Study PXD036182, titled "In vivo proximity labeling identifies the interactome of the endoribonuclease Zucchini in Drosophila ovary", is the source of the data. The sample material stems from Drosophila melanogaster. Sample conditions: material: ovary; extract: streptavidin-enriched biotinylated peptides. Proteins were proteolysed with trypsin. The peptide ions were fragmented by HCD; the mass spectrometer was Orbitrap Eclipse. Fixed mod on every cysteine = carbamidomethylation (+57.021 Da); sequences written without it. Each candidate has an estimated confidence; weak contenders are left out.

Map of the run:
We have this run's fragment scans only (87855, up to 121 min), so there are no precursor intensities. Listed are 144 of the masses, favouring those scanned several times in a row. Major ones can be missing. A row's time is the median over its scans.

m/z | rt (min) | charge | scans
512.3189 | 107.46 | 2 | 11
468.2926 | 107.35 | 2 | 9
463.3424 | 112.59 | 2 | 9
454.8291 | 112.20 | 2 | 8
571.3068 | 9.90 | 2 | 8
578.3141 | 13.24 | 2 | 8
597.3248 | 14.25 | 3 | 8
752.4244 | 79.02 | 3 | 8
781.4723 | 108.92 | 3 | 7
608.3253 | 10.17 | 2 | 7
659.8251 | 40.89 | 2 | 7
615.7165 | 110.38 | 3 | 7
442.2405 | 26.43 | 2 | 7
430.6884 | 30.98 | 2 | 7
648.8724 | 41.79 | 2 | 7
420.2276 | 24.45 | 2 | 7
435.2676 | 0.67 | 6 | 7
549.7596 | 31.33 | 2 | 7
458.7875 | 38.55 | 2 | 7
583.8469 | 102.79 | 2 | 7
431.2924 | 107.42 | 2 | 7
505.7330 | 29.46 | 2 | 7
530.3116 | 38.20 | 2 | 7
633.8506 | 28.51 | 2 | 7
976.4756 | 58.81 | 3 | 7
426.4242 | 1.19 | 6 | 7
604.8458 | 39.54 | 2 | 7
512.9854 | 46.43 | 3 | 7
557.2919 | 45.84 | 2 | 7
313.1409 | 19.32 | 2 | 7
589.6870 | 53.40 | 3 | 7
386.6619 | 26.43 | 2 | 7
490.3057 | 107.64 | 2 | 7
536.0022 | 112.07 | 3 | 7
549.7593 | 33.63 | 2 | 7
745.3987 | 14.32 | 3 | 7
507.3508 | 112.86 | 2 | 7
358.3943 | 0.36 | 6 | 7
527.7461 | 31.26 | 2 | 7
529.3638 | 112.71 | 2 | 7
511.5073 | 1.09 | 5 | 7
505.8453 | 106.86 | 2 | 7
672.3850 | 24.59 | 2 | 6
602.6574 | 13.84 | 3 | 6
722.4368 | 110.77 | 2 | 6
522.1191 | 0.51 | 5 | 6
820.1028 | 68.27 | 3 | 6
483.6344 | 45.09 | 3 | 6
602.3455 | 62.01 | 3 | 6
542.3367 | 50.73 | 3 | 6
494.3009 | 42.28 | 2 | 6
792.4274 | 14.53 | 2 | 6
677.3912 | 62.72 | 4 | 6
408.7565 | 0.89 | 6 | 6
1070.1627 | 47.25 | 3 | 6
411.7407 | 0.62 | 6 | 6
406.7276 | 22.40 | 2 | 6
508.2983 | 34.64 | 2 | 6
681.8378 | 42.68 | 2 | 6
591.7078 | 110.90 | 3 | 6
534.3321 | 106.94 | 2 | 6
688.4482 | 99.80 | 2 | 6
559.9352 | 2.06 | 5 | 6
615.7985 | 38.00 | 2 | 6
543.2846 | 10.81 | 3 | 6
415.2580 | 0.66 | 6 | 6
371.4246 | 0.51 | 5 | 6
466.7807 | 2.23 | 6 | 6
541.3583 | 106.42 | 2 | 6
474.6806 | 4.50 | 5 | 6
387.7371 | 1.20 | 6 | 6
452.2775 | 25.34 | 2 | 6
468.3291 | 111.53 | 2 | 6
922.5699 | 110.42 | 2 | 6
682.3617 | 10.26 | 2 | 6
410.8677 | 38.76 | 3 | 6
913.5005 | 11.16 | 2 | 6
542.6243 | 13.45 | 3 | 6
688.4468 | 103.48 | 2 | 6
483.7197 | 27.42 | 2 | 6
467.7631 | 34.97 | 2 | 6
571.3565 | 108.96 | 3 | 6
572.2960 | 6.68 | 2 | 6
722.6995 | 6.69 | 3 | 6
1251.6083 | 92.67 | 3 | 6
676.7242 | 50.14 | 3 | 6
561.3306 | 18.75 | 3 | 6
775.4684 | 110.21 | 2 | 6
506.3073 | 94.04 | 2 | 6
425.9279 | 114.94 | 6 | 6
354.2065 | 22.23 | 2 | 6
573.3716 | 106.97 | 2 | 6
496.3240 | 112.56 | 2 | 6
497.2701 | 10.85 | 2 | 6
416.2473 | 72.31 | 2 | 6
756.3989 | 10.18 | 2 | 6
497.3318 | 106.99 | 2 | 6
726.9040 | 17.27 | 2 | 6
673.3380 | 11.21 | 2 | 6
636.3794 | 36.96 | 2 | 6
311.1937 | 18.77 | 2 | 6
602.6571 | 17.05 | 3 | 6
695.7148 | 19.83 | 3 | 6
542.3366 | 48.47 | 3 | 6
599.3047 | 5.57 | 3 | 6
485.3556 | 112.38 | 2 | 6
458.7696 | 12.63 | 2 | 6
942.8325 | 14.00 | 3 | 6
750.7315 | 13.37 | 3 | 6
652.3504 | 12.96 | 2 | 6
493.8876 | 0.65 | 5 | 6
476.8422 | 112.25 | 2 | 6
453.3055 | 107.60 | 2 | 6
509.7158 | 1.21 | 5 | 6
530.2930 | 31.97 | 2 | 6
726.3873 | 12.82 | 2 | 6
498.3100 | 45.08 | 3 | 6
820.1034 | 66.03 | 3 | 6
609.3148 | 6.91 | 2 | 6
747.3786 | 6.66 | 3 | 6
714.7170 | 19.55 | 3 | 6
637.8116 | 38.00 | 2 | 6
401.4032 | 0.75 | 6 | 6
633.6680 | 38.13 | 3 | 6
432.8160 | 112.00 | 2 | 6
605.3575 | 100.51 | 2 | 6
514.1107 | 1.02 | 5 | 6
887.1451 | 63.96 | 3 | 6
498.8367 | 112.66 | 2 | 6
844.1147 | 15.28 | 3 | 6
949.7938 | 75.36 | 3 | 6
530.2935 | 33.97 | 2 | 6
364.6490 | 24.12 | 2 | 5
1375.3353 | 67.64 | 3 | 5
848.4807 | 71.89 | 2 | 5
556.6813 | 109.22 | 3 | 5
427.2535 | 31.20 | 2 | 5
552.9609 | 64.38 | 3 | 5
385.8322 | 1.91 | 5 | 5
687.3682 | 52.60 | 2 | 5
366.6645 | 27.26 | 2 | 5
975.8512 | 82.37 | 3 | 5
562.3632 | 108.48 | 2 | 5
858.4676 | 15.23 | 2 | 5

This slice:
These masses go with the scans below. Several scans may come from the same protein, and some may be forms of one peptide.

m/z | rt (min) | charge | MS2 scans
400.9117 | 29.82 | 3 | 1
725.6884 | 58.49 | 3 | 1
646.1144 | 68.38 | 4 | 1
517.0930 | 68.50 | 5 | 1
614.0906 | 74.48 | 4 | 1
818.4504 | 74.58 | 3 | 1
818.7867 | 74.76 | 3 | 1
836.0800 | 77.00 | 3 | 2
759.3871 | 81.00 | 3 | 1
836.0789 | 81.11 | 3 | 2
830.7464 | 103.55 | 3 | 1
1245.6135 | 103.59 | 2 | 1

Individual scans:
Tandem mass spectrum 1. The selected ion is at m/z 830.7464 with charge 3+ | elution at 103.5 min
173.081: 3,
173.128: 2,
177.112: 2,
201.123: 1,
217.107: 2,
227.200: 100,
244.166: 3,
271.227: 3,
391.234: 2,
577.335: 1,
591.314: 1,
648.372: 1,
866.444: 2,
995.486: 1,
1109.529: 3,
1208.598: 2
Sequences that fit:
* SIYNLMSSLSSVVNESMASVFPK | very likely, 90%
Source protein: FI03275p (CG32164-RA, B5RIL6)
Fragment annotation: 173.128: a2, 201.123: b2, 244.166: y2, 391.234: y3, 577.335: y5, 591.314: b5, 648.372: y6, 866.444: y8, 995.486: y9, 1109.529: y10, 1208.598: y11

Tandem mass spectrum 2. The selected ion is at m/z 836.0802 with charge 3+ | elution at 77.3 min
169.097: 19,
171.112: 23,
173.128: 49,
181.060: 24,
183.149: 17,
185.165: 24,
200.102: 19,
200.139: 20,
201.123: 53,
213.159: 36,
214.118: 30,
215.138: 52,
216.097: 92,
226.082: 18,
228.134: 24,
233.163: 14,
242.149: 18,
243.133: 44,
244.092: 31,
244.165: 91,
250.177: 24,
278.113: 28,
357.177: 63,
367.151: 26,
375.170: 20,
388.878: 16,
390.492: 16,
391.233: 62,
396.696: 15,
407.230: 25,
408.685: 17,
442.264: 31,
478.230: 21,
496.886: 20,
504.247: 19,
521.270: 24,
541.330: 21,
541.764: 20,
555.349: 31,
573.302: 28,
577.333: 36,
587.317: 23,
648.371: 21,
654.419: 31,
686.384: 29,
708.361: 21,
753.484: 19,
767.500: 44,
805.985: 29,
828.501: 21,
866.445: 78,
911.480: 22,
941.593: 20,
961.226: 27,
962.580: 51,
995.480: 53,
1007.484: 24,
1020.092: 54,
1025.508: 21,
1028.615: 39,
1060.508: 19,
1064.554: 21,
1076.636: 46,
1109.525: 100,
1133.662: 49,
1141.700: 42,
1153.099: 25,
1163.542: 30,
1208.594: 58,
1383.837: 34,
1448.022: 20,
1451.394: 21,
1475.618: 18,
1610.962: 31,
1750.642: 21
Compared with scan 1, the neutral mass is about 16.00 Da heavier. Recurring here: scan 1's y2, y3, y5, y6, y8, y9, y10 and y11.
Sequences that fit:
* SIYNLM(+15.99)SSLSSVVNESMASVFPK | near certain, 99%
Source protein: FI03275p (CG32164-RA, B5RIL6)
Fragment annotation: 173.128: a2, 201.123: b2, 244.165: y2, 375.170: int(NLM(+15.99)), 391.233: y3, 478.230: b4, 573.302: b5-H2O, 577.333: y5, 648.371: y6, 866.445: y8, 995.480: y9, 1007.484: b9-H2O, 1109.525: y10, 1208.594: y11
Likely interfering peptide: IENLDTLVNLEILSLQANRIVK [z=3] - 243.133: b2, 357.177: b3, 828.501: y7, 941.593: y8, 1028.615: y9, 1141.700: y10, 1383.837: y12, 1610.962: y14

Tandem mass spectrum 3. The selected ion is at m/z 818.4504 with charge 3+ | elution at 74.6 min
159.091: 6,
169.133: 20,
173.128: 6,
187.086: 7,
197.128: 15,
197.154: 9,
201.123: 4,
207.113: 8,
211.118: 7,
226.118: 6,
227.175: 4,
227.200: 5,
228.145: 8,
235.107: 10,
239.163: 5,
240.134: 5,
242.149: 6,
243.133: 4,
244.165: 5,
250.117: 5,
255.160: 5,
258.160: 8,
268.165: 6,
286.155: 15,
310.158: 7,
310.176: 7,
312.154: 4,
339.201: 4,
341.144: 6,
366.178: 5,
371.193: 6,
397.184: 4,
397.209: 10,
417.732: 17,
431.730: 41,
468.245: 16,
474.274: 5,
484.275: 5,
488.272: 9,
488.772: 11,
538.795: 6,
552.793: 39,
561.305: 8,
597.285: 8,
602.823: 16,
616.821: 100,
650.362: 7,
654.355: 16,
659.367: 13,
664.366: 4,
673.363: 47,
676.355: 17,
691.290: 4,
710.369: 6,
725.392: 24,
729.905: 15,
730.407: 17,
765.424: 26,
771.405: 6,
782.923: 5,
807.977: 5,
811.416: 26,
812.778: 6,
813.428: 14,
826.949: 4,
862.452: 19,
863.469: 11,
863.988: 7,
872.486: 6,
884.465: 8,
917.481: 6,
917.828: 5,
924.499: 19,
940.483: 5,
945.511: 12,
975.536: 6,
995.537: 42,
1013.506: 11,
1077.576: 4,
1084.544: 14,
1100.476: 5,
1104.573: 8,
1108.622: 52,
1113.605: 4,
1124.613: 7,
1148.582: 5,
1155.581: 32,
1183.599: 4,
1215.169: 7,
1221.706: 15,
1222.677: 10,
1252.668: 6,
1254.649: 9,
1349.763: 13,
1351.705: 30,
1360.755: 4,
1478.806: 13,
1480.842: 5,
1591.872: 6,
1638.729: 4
Sequences that fit:
* ARPSIEAHLEQILAITIEASYK | near certain, 99%
Source protein: FI03275p (CG32164-RA, B5RIL6)
Fragment annotation: 173.128: int(SI-CO), 201.123: int(SI), 211.118: b2-NH3, 227.175: int(IL), 228.145: b2, 242.149: int(QI), 243.133: int(IE), 310.176: y2, 371.193: int(LEQ), 397.209: y3, 431.730: b8++, 468.245: y4, 484.275: int(LEQI), 488.272: b9++, 488.772: b9++ iso1, 552.793: b10++, 597.285: y5, 616.821: b11++, 654.355: b6, 673.363: b12++, 710.369: y6, 725.392: b7, 729.905: b13++, 730.407: b13++ iso1, 765.424: b14++, 811.416: y7, 812.778: precursor-NH3+++, 862.452: b8, 872.486: b16++, 924.499: y8, 975.536: b9, 995.537: y9, 1104.573: b10, 1108.622: y10, 1113.605: y20++, 1221.706: y11, 1349.763: y12, 1478.806: y13
Likely interfering peptide: VWPVAAEAYFWLGK [z=2] - 286.155: b2, 650.362: y5, 813.428: y6, 884.465: y7, 1013.506: y8, 1084.544: y9, 1155.581: y10, 1254.649: y11, 1351.705: y12

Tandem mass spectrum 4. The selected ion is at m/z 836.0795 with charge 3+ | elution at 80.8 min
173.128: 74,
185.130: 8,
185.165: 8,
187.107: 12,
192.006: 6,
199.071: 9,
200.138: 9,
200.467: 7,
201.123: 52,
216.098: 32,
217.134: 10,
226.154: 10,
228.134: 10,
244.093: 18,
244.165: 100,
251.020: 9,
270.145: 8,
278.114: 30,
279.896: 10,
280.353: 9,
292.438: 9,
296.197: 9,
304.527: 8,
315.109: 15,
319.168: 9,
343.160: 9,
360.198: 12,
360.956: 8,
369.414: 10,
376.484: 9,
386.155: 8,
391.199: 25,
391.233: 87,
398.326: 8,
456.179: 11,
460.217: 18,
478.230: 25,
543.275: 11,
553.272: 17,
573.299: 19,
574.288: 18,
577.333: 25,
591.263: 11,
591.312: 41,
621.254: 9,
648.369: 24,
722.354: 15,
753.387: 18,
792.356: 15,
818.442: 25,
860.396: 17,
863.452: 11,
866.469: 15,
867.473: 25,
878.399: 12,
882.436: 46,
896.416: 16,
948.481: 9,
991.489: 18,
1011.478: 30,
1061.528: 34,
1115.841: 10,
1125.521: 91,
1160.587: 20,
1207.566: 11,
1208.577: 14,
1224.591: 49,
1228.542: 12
Same precursor as scan 2, but 3 min later. A modification may sit on another residue here, which would move the fragments between the two sites. Recurring here: scan 2's b2, b4, y2, y3, y5 and y6.
Sequences that fit:
* SIYNLMSSLSSVVNESM(+15.99)ASVFPK | near certain, 99%
Source protein: FI03275p (CG32164-RA, B5RIL6)
Fragment annotation: 173.128: a2, 187.107: int(SV), 200.138: int(NL-CO), 201.123: b2, 216.098: int(NE-CO), 226.154: y2-H2O, 228.134: int(NL), 244.093: int(NE), 244.165: y2, 278.114: int(YN), 343.160: int(VNE), 391.199: int(IYN), 391.233: y3, 460.217: b4-H2O, 478.230: b4, 573.299: b5-H2O, 574.288: b5-NH3, 577.333: y5, 591.312: b5, 648.369: y6, 722.354: b6, 792.356: b7-NH3, 818.442: y8-CH4SO, 878.399: b8-H2O, 882.436: y8, 896.416: b8, 991.489: b9-H2O, 1011.478: y9, 1061.528: y10-CH4SO, 1125.521: y10, 1160.587: y11-CH4SO, 1207.566: y11-NH3, 1208.577: y11-NH3 iso1, 1224.591: y11

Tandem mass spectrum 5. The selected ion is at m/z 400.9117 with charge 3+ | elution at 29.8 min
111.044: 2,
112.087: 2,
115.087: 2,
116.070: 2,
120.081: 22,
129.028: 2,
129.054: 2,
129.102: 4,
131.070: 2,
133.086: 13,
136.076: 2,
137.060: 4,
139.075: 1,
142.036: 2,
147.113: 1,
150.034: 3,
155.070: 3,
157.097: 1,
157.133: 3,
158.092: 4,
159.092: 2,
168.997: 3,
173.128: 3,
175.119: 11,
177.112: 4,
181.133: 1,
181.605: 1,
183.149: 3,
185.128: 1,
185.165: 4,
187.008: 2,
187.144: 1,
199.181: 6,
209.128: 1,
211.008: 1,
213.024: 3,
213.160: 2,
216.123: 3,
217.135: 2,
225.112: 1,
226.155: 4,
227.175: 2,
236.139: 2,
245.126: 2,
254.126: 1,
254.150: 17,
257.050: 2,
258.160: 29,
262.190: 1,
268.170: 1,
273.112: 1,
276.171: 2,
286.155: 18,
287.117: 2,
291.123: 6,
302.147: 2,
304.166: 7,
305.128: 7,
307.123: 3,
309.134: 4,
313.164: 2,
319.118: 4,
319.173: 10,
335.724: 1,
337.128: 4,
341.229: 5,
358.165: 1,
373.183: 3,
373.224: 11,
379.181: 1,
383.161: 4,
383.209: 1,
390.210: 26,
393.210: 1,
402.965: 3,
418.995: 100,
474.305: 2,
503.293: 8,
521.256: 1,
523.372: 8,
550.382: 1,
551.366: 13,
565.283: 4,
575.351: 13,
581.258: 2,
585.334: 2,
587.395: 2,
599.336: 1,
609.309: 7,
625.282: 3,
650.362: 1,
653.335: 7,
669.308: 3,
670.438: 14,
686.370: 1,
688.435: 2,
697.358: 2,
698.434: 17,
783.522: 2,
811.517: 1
Sequences that fit:
* ALRPIFIAGSR | near certain, 99%
Source protein: FI03275p (CG32164-RA, B5RIL6)
Fragment annotation: 112.087: immonium R-NH3, 120.081: immonium F, 157.133: a2, 158.092: y1-NH3, 175.119: y1, 185.128: b2, 245.126: y2-NH3, 302.147: y3-NH3, 319.173: y3, 341.229: b3, 373.183: y4-NH3, 373.224: y7-H2O++, 390.210: y4, 503.293: y5, 523.372: a5, 551.366: b5, 650.362: y6, 670.438: a6, 698.434: b6, 783.522: a7, 811.517: b7

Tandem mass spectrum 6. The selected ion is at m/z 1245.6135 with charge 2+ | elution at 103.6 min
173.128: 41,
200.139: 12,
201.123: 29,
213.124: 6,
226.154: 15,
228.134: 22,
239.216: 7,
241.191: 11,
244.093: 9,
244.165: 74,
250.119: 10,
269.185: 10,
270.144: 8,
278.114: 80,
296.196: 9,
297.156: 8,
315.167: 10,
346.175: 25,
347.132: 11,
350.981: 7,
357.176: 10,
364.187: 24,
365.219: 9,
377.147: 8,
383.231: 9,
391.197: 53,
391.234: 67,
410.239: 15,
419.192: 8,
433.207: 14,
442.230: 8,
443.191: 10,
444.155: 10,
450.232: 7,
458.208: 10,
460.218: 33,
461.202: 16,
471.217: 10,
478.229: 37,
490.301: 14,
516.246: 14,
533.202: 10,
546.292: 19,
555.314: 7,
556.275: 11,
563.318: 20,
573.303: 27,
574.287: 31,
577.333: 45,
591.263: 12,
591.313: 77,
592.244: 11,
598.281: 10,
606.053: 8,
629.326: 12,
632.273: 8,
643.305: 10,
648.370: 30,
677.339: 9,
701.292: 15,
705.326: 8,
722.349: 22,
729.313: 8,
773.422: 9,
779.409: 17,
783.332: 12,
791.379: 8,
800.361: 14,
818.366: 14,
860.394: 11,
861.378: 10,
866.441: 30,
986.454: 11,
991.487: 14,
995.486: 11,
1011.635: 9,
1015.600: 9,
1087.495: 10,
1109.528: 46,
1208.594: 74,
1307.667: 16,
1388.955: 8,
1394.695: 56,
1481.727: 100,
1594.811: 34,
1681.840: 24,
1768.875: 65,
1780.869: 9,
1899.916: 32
The same neutral mass as scan 1, in a different charge state and at about the same time. The peaks in common include that scan's y2, y3, y5, y6, y8, y9, y10 and y11.
Sequences that fit:
* SIYNLMSSLSSVVNESMASVFPK | near certain, 99%
Source protein: FI03275p (CG32164-RA, B5RIL6)
Fragment annotation: 173.128: a2, 200.139: int(NL-CO), 201.123: b2, 226.154: y2-H2O, 228.134: int(NL), 244.093: int(NE), 244.165: y2, 250.119: int(YN-CO), 278.114: int(YN), 346.175: b3-H2O, 364.187: b3, 377.147: int(SMAS), 391.197: int(IYN), 391.234: y3, 419.192: int(LMSS), 442.230: int(VVNE), 450.232: a4, 460.218: b4-H2O, 461.202: b4-NH3, 478.229: b4, 490.301: y4, 563.318: a5, 573.303: b5-H2O, 574.287: b5-NH3, 577.333: y5, 591.313: b5, 648.370: y6, 705.326: b6-NH3, 722.349: b6, 779.409: y7, 791.379: b7-H2O, 866.441: y8, 991.487: b9-H2O, 995.486: y9, 1109.528: y10, 1208.594: y11, 1307.667: y12, 1394.695: y13, 1481.727: y14, 1594.811: y15, 1681.840: y16, 1768.875: y17, 1899.916: y18

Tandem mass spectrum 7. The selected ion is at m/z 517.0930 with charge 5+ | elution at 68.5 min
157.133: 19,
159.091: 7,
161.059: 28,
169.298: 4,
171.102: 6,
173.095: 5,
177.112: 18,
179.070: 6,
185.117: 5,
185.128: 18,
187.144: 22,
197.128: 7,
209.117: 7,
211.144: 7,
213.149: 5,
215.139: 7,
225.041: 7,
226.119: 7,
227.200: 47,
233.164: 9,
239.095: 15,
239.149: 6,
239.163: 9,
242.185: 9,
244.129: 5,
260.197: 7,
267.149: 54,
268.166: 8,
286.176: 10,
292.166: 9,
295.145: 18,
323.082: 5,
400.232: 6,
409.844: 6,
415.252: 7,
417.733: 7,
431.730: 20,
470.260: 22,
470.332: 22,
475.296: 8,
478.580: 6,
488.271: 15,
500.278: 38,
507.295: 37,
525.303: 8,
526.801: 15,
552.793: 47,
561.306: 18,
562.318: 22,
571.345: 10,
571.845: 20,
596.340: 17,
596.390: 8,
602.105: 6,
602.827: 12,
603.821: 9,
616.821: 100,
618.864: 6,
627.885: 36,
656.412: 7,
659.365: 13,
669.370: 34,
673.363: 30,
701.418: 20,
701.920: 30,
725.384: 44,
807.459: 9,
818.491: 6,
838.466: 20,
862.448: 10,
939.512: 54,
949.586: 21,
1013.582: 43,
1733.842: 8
Against scan 3, the neutral mass is about 128.10 Da heavier. The peaks in common include that scan's b8, b8++, b9++, b10++, b11++ and b12++. Shifted by that mass: that scan's y3 to 525.303 (y4 here), y4 to 596.340 (y5 here), y6 to 838.466 (y7 here), y7 to 939.512 (y8 here).
Sequences that fit:
* ARPSIEAHLEQILAITIEASYKK | near certain, 99%
Source protein: FI03275p (CG32164-RA, B5RIL6)
Fragment annotation: 268.166: int(AIT-H2O), 286.176: int(AIT), 431.730: b8++, 470.260: y8++, 488.271: b9++, 507.295: y4-H2O, 525.303: y4, 526.801: y9++, 552.793: b10++, 562.318: y10++, 596.340: y5, 616.821: b11++, 618.864: y11++, 673.363: b12++, 838.466: y7, 862.448: b8, 939.512: y8

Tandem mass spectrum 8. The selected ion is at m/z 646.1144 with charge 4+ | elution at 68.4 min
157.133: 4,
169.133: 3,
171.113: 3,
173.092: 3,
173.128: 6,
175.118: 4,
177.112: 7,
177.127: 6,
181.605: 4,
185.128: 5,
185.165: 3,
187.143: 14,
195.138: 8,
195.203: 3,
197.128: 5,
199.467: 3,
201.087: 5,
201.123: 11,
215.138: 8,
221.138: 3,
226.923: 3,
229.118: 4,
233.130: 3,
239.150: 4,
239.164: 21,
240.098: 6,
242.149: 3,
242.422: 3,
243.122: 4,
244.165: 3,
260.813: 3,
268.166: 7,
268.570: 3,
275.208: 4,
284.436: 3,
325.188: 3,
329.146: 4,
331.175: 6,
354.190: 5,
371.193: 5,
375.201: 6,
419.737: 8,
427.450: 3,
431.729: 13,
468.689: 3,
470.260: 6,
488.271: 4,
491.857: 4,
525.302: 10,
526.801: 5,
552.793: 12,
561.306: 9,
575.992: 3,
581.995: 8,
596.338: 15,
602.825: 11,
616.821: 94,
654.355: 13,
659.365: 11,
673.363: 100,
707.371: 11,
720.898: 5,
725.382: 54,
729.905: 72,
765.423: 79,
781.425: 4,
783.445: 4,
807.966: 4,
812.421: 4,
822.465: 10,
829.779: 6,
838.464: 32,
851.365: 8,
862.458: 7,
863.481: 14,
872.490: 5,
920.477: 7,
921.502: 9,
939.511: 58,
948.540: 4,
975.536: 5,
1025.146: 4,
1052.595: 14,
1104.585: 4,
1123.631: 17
The same neutral mass as scan 7, in a different charge state and at about the same time. Shared peaks include scan 7's b11++, b12++, y4, y5, y7, y8, y8++ and y9++.
Sequences that fit:
* ARPSIEAHLEQILAITIEASYKK | near certain, 99%
Source protein: FI03275p (CG32164-RA, B5RIL6)
Fragment annotation: 157.133: int(LA-CO), 173.092: int(EA-CO), 173.128: int(SI-CO), 185.128: int(LA), 187.143: int(IT-CO), 197.128: int(IT-H2O), 201.087: int(EA), 201.123: int(SI), 215.138: int(IT), 242.149: int(QI), 275.208: y2, 371.193: int(LEQ), 419.737: y7++, 431.729: b8++, 470.260: y8++, 488.271: b9++, 525.302: y4, 526.801: y9++, 552.793: b10++, 581.995: b16+++, 596.338: y5, 616.821: b11++, 654.355: b6, 673.363: b12++, 720.898: b13-H2O++, 729.905: b13++, 765.423: b14++, 838.464: y7, 862.458: b8, 863.481: b16-H2O++, 872.490: b16++, 921.502: y8-H2O, 939.511: y8, 975.536: b9, 1052.595: y9, 1104.585: b10, 1123.631: y10

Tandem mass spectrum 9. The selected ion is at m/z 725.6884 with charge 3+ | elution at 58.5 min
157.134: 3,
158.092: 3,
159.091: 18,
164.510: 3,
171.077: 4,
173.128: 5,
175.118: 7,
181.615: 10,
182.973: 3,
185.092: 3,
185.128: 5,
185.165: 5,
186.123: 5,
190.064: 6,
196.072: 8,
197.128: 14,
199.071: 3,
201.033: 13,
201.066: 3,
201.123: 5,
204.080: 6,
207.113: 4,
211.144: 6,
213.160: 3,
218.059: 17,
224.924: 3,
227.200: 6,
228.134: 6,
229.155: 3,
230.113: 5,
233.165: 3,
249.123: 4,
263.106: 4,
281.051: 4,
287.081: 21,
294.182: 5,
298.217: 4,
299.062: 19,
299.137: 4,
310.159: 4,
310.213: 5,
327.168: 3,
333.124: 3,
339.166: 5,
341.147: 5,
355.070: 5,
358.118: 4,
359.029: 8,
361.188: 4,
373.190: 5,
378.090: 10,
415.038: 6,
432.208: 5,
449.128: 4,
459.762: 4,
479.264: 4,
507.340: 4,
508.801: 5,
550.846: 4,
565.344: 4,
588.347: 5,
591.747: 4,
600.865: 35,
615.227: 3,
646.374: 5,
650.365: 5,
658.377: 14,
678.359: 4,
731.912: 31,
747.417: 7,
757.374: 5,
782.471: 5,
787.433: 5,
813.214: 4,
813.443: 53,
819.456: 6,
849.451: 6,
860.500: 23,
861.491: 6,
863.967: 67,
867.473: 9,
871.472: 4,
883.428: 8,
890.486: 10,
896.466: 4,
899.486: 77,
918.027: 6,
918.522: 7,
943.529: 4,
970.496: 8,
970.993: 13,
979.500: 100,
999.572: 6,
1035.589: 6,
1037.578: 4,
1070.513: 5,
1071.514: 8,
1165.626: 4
Sequences that fit:
* GCCATYFDALRPIFIAGSR | near certain, 99%
Source protein: FI03275p (CG32164-RA, B5RIL6)
Fragment annotation: 157.134: int(AL-CO), 158.092: y1-NH3, 175.118: y1, 185.128: int(AL), 190.064: a2, 211.144: int(PI), 218.059: b2, 333.124: int(CAT), 378.090: b3, 449.128: b4, 508.801: y9++, 565.344: y10++, 600.865: y11++, 650.365: y6, 658.377: y12++, 731.912: y13++, 813.443: y14++, 860.500: y8, 863.967: y15++, 890.486: y16-H2O++, 899.486: y16++, 970.496: y17-H2O++, 970.993: y17-NH3++, 979.500: y17++, 999.572: y9-NH3

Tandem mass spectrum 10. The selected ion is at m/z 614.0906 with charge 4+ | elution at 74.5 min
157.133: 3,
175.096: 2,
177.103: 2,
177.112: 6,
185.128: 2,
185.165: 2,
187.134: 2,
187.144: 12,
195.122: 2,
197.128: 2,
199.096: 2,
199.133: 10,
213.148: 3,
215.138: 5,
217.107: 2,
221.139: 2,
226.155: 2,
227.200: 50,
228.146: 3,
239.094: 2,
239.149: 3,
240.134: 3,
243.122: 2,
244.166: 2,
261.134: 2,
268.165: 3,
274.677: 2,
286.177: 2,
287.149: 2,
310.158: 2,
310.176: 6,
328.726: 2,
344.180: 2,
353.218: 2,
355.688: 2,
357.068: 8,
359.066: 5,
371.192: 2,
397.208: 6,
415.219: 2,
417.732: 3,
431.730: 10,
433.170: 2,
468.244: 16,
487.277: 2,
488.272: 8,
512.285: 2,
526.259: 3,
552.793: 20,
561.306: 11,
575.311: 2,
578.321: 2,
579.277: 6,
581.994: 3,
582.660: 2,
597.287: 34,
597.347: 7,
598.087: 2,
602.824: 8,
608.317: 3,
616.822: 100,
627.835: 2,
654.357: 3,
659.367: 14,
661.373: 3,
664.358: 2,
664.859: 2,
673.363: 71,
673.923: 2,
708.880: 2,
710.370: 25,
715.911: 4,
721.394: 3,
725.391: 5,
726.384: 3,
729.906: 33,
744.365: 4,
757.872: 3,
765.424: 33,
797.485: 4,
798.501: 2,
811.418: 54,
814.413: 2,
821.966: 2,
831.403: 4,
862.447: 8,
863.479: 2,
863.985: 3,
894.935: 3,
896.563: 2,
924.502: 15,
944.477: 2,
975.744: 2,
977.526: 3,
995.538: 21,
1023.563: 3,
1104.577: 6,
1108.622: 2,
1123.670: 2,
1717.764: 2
Same neutral mass as scan 3, at another charge and at about the same time. Shared peaks include scan 3's y3, y4, y5, y6, y7, y8, y9 and y10.
Sequences that fit:
* ARPSIEAHLEQILAITIEASYK | near certain, 99%
Source protein: FI03275p (CG32164-RA, B5RIL6)
Fragment annotation: 157.133: int(LA-CO), 185.128: int(LA), 187.144: int(IT-CO), 197.128: int(IT-H2O), 215.138: int(IT), 228.146: b2, 268.165: int(AIT-H2O), 286.177: int(AIT), 310.176: y2, 344.180: int(TIE), 355.688: y6++, 371.192: int(LEQ), 397.208: y3, 415.219: int(TIEA), 431.730: b8++, 468.244: y4, 488.272: b9++, 552.793: b10++, 579.277: y5-H2O, 581.994: b16+++, 597.287: y5, 616.822: b11++, 654.357: b6, 664.358: b12-H2O++, 664.859: b12-H2O++ iso1, 673.363: b12++, 710.370: y6, 721.394: b13-NH3++, 725.391: b7, 729.906: b13++, 765.424: b14++, 811.418: y7, 821.966: b15++, 862.447: b8, 863.479: b16-H2O++, 863.985: b16-NH3++, 924.502: y8, 977.526: y9-H2O, 995.538: y9, 1104.577: b10, 1108.622: y10

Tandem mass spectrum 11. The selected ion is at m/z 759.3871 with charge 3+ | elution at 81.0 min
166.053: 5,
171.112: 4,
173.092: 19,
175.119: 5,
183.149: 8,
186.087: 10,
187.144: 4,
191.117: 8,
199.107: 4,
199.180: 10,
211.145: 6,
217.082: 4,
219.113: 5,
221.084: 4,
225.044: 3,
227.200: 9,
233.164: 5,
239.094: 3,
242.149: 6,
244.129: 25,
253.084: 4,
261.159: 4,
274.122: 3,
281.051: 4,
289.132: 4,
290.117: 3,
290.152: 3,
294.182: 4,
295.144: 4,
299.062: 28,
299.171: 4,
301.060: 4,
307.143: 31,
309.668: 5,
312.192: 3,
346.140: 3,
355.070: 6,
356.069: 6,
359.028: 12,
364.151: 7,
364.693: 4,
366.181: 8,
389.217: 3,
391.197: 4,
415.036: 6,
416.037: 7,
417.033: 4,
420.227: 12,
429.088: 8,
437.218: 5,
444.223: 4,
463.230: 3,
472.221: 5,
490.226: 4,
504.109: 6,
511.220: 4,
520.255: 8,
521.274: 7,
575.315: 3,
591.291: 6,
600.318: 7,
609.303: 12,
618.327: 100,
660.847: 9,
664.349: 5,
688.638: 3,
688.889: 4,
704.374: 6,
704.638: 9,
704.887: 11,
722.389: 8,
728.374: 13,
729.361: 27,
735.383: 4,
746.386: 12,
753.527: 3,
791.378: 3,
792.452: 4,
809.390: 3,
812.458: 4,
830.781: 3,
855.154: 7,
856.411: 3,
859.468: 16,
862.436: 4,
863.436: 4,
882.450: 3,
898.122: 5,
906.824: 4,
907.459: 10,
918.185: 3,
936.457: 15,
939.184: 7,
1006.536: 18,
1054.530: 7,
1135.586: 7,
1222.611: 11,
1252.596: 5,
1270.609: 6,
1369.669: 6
Sequences that fit:
* TAAFFALGQFSEFLQPTICK | near certain, 99%
Source protein: FI03275p (CG32164-RA, B5RIL6)
Fragment annotation: 171.112: int(LG), 173.092: b2, 186.087: int(GQ), 191.117: int(AF-CO), 199.107: int(PT), 217.082: int(SE), 219.113: int(AF), 233.164: int(FL-CO), 242.149: int(LQ), 244.129: b3, 261.159: int(FL), 274.122: int(IC), 289.132: y2-H2O, 290.117: y2-NH3, 290.152: int(AAF), 294.182: int(PTI-H2O), 295.144: int(FF), 299.171: int(LGQ), 307.143: y2, 309.668: y5++, 312.192: int(PTI), 346.140: int(FSE-H2O), 364.151: int(FSE), 364.693: y6-H2O++, 366.181: int(AFF), 389.217: int(FLQ), 391.197: b4, 420.227: y3, 437.218: int(AAFF), 472.221: int(PTIC), 511.220: int(FSEF), 520.255: b5-H2O, 521.274: y4, 591.291: b6-H2O, 600.318: y5-H2O, 609.303: b6, 618.327: y5, 704.374: b7-H2O, 722.389: b7, 728.374: y6-H2O, 729.361: y6-NH3, 746.386: y6, 859.468: y7, 907.459: b9, 1006.536: y8, 1054.530: b10, 1135.586: y9, 1222.611: y10, 1252.596: b12-H2O, 1270.609: b12, 1369.669: y11

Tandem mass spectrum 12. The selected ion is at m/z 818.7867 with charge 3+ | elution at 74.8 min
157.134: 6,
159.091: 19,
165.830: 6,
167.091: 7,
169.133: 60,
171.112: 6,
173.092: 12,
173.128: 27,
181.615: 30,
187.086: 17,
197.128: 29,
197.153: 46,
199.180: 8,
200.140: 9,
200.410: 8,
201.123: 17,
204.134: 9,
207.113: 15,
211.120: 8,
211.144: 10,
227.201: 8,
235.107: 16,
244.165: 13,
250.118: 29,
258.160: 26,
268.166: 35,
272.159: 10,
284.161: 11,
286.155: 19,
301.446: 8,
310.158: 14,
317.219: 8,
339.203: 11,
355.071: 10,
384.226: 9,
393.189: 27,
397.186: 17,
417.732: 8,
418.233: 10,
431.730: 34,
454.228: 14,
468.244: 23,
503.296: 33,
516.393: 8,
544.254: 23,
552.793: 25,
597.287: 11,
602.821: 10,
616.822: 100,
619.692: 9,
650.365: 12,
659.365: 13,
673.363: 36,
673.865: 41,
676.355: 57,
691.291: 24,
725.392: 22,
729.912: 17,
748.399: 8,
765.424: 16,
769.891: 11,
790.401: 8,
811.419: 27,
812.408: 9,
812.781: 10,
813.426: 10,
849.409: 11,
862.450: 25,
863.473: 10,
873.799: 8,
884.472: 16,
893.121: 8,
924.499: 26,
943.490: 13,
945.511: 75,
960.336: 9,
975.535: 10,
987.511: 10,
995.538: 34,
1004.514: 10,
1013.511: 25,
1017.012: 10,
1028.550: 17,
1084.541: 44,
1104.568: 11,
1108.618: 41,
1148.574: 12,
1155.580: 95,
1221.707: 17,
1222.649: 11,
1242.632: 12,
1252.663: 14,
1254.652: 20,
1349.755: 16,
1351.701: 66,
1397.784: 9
Sequences that fit:
* ARPSIEAHLEQILAITIEASYK selected as M+1 | near certain, 99%
Source protein: FI03275p (CG32164-RA, B5RIL6)
Fragment annotation: 211.120: b2-NH3, 431.730: b8++, 468.244: y4, 552.793: b10++, 597.287: y5, 616.822: b11++, 673.363: b12++, 673.865: b12++ iso1, 725.392: b7, 729.912: b13++, 765.424: b14++, 811.419: y7, 812.781: precursor-NH3+++, 862.450: b8, 924.499: y8, 975.535: b9, 995.538: y9, 1104.568: b10, 1108.618: y10, 1221.707: y11, 1349.755: y12

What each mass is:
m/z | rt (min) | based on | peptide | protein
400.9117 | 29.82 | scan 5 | ALRPIFIAGSR | FI03275p (B5RIL6)
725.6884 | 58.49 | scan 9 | GCCATYFDALRPIFIAGSR | FI03275p (B5RIL6)
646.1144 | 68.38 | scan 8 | ARPSIEAHLEQILAITIEASYKK | FI03275p (B5RIL6)
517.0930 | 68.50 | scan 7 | ARPSIEAHLEQILAITIEASYKK | FI03275p (B5RIL6)
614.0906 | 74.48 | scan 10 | ARPSIEAHLEQILAITIEASYK | FI03275p (B5RIL6)
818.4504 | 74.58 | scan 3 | ARPSIEAHLEQILAITIEASYK | FI03275p (B5RIL6)
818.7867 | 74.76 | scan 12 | ARPSIEAHLEQILAITIEASYK selected as M+1 | FI03275p (B5RIL6)
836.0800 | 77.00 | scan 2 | SIYNLM(+15.99)SSLSSVVNESMASVFPK | FI03275p (B5RIL6)
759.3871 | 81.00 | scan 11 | TAAFFALGQFSEFLQPTICK | FI03275p (B5RIL6)
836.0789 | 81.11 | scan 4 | SIYNLMSSLSSVVNESM(+15.99)ASVFPK | FI03275p (B5RIL6)
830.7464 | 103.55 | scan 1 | SIYNLMSSLSSVVNESMASVFPK | FI03275p (B5RIL6)
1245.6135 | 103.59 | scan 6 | SIYNLMSSLSSVVNESMASVFPK | FI03275p (B5RIL6)

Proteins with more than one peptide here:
- Scans 1, 2, 3, 4, 5, 6, 7, 8, 9, 10, 11 and 12: 6 peptides of FI03275p (CG32164-RA, B5RIL6). These scans cover residues 455-474, 637-659, 934-952 and 1055-1077 of its 1120 residues.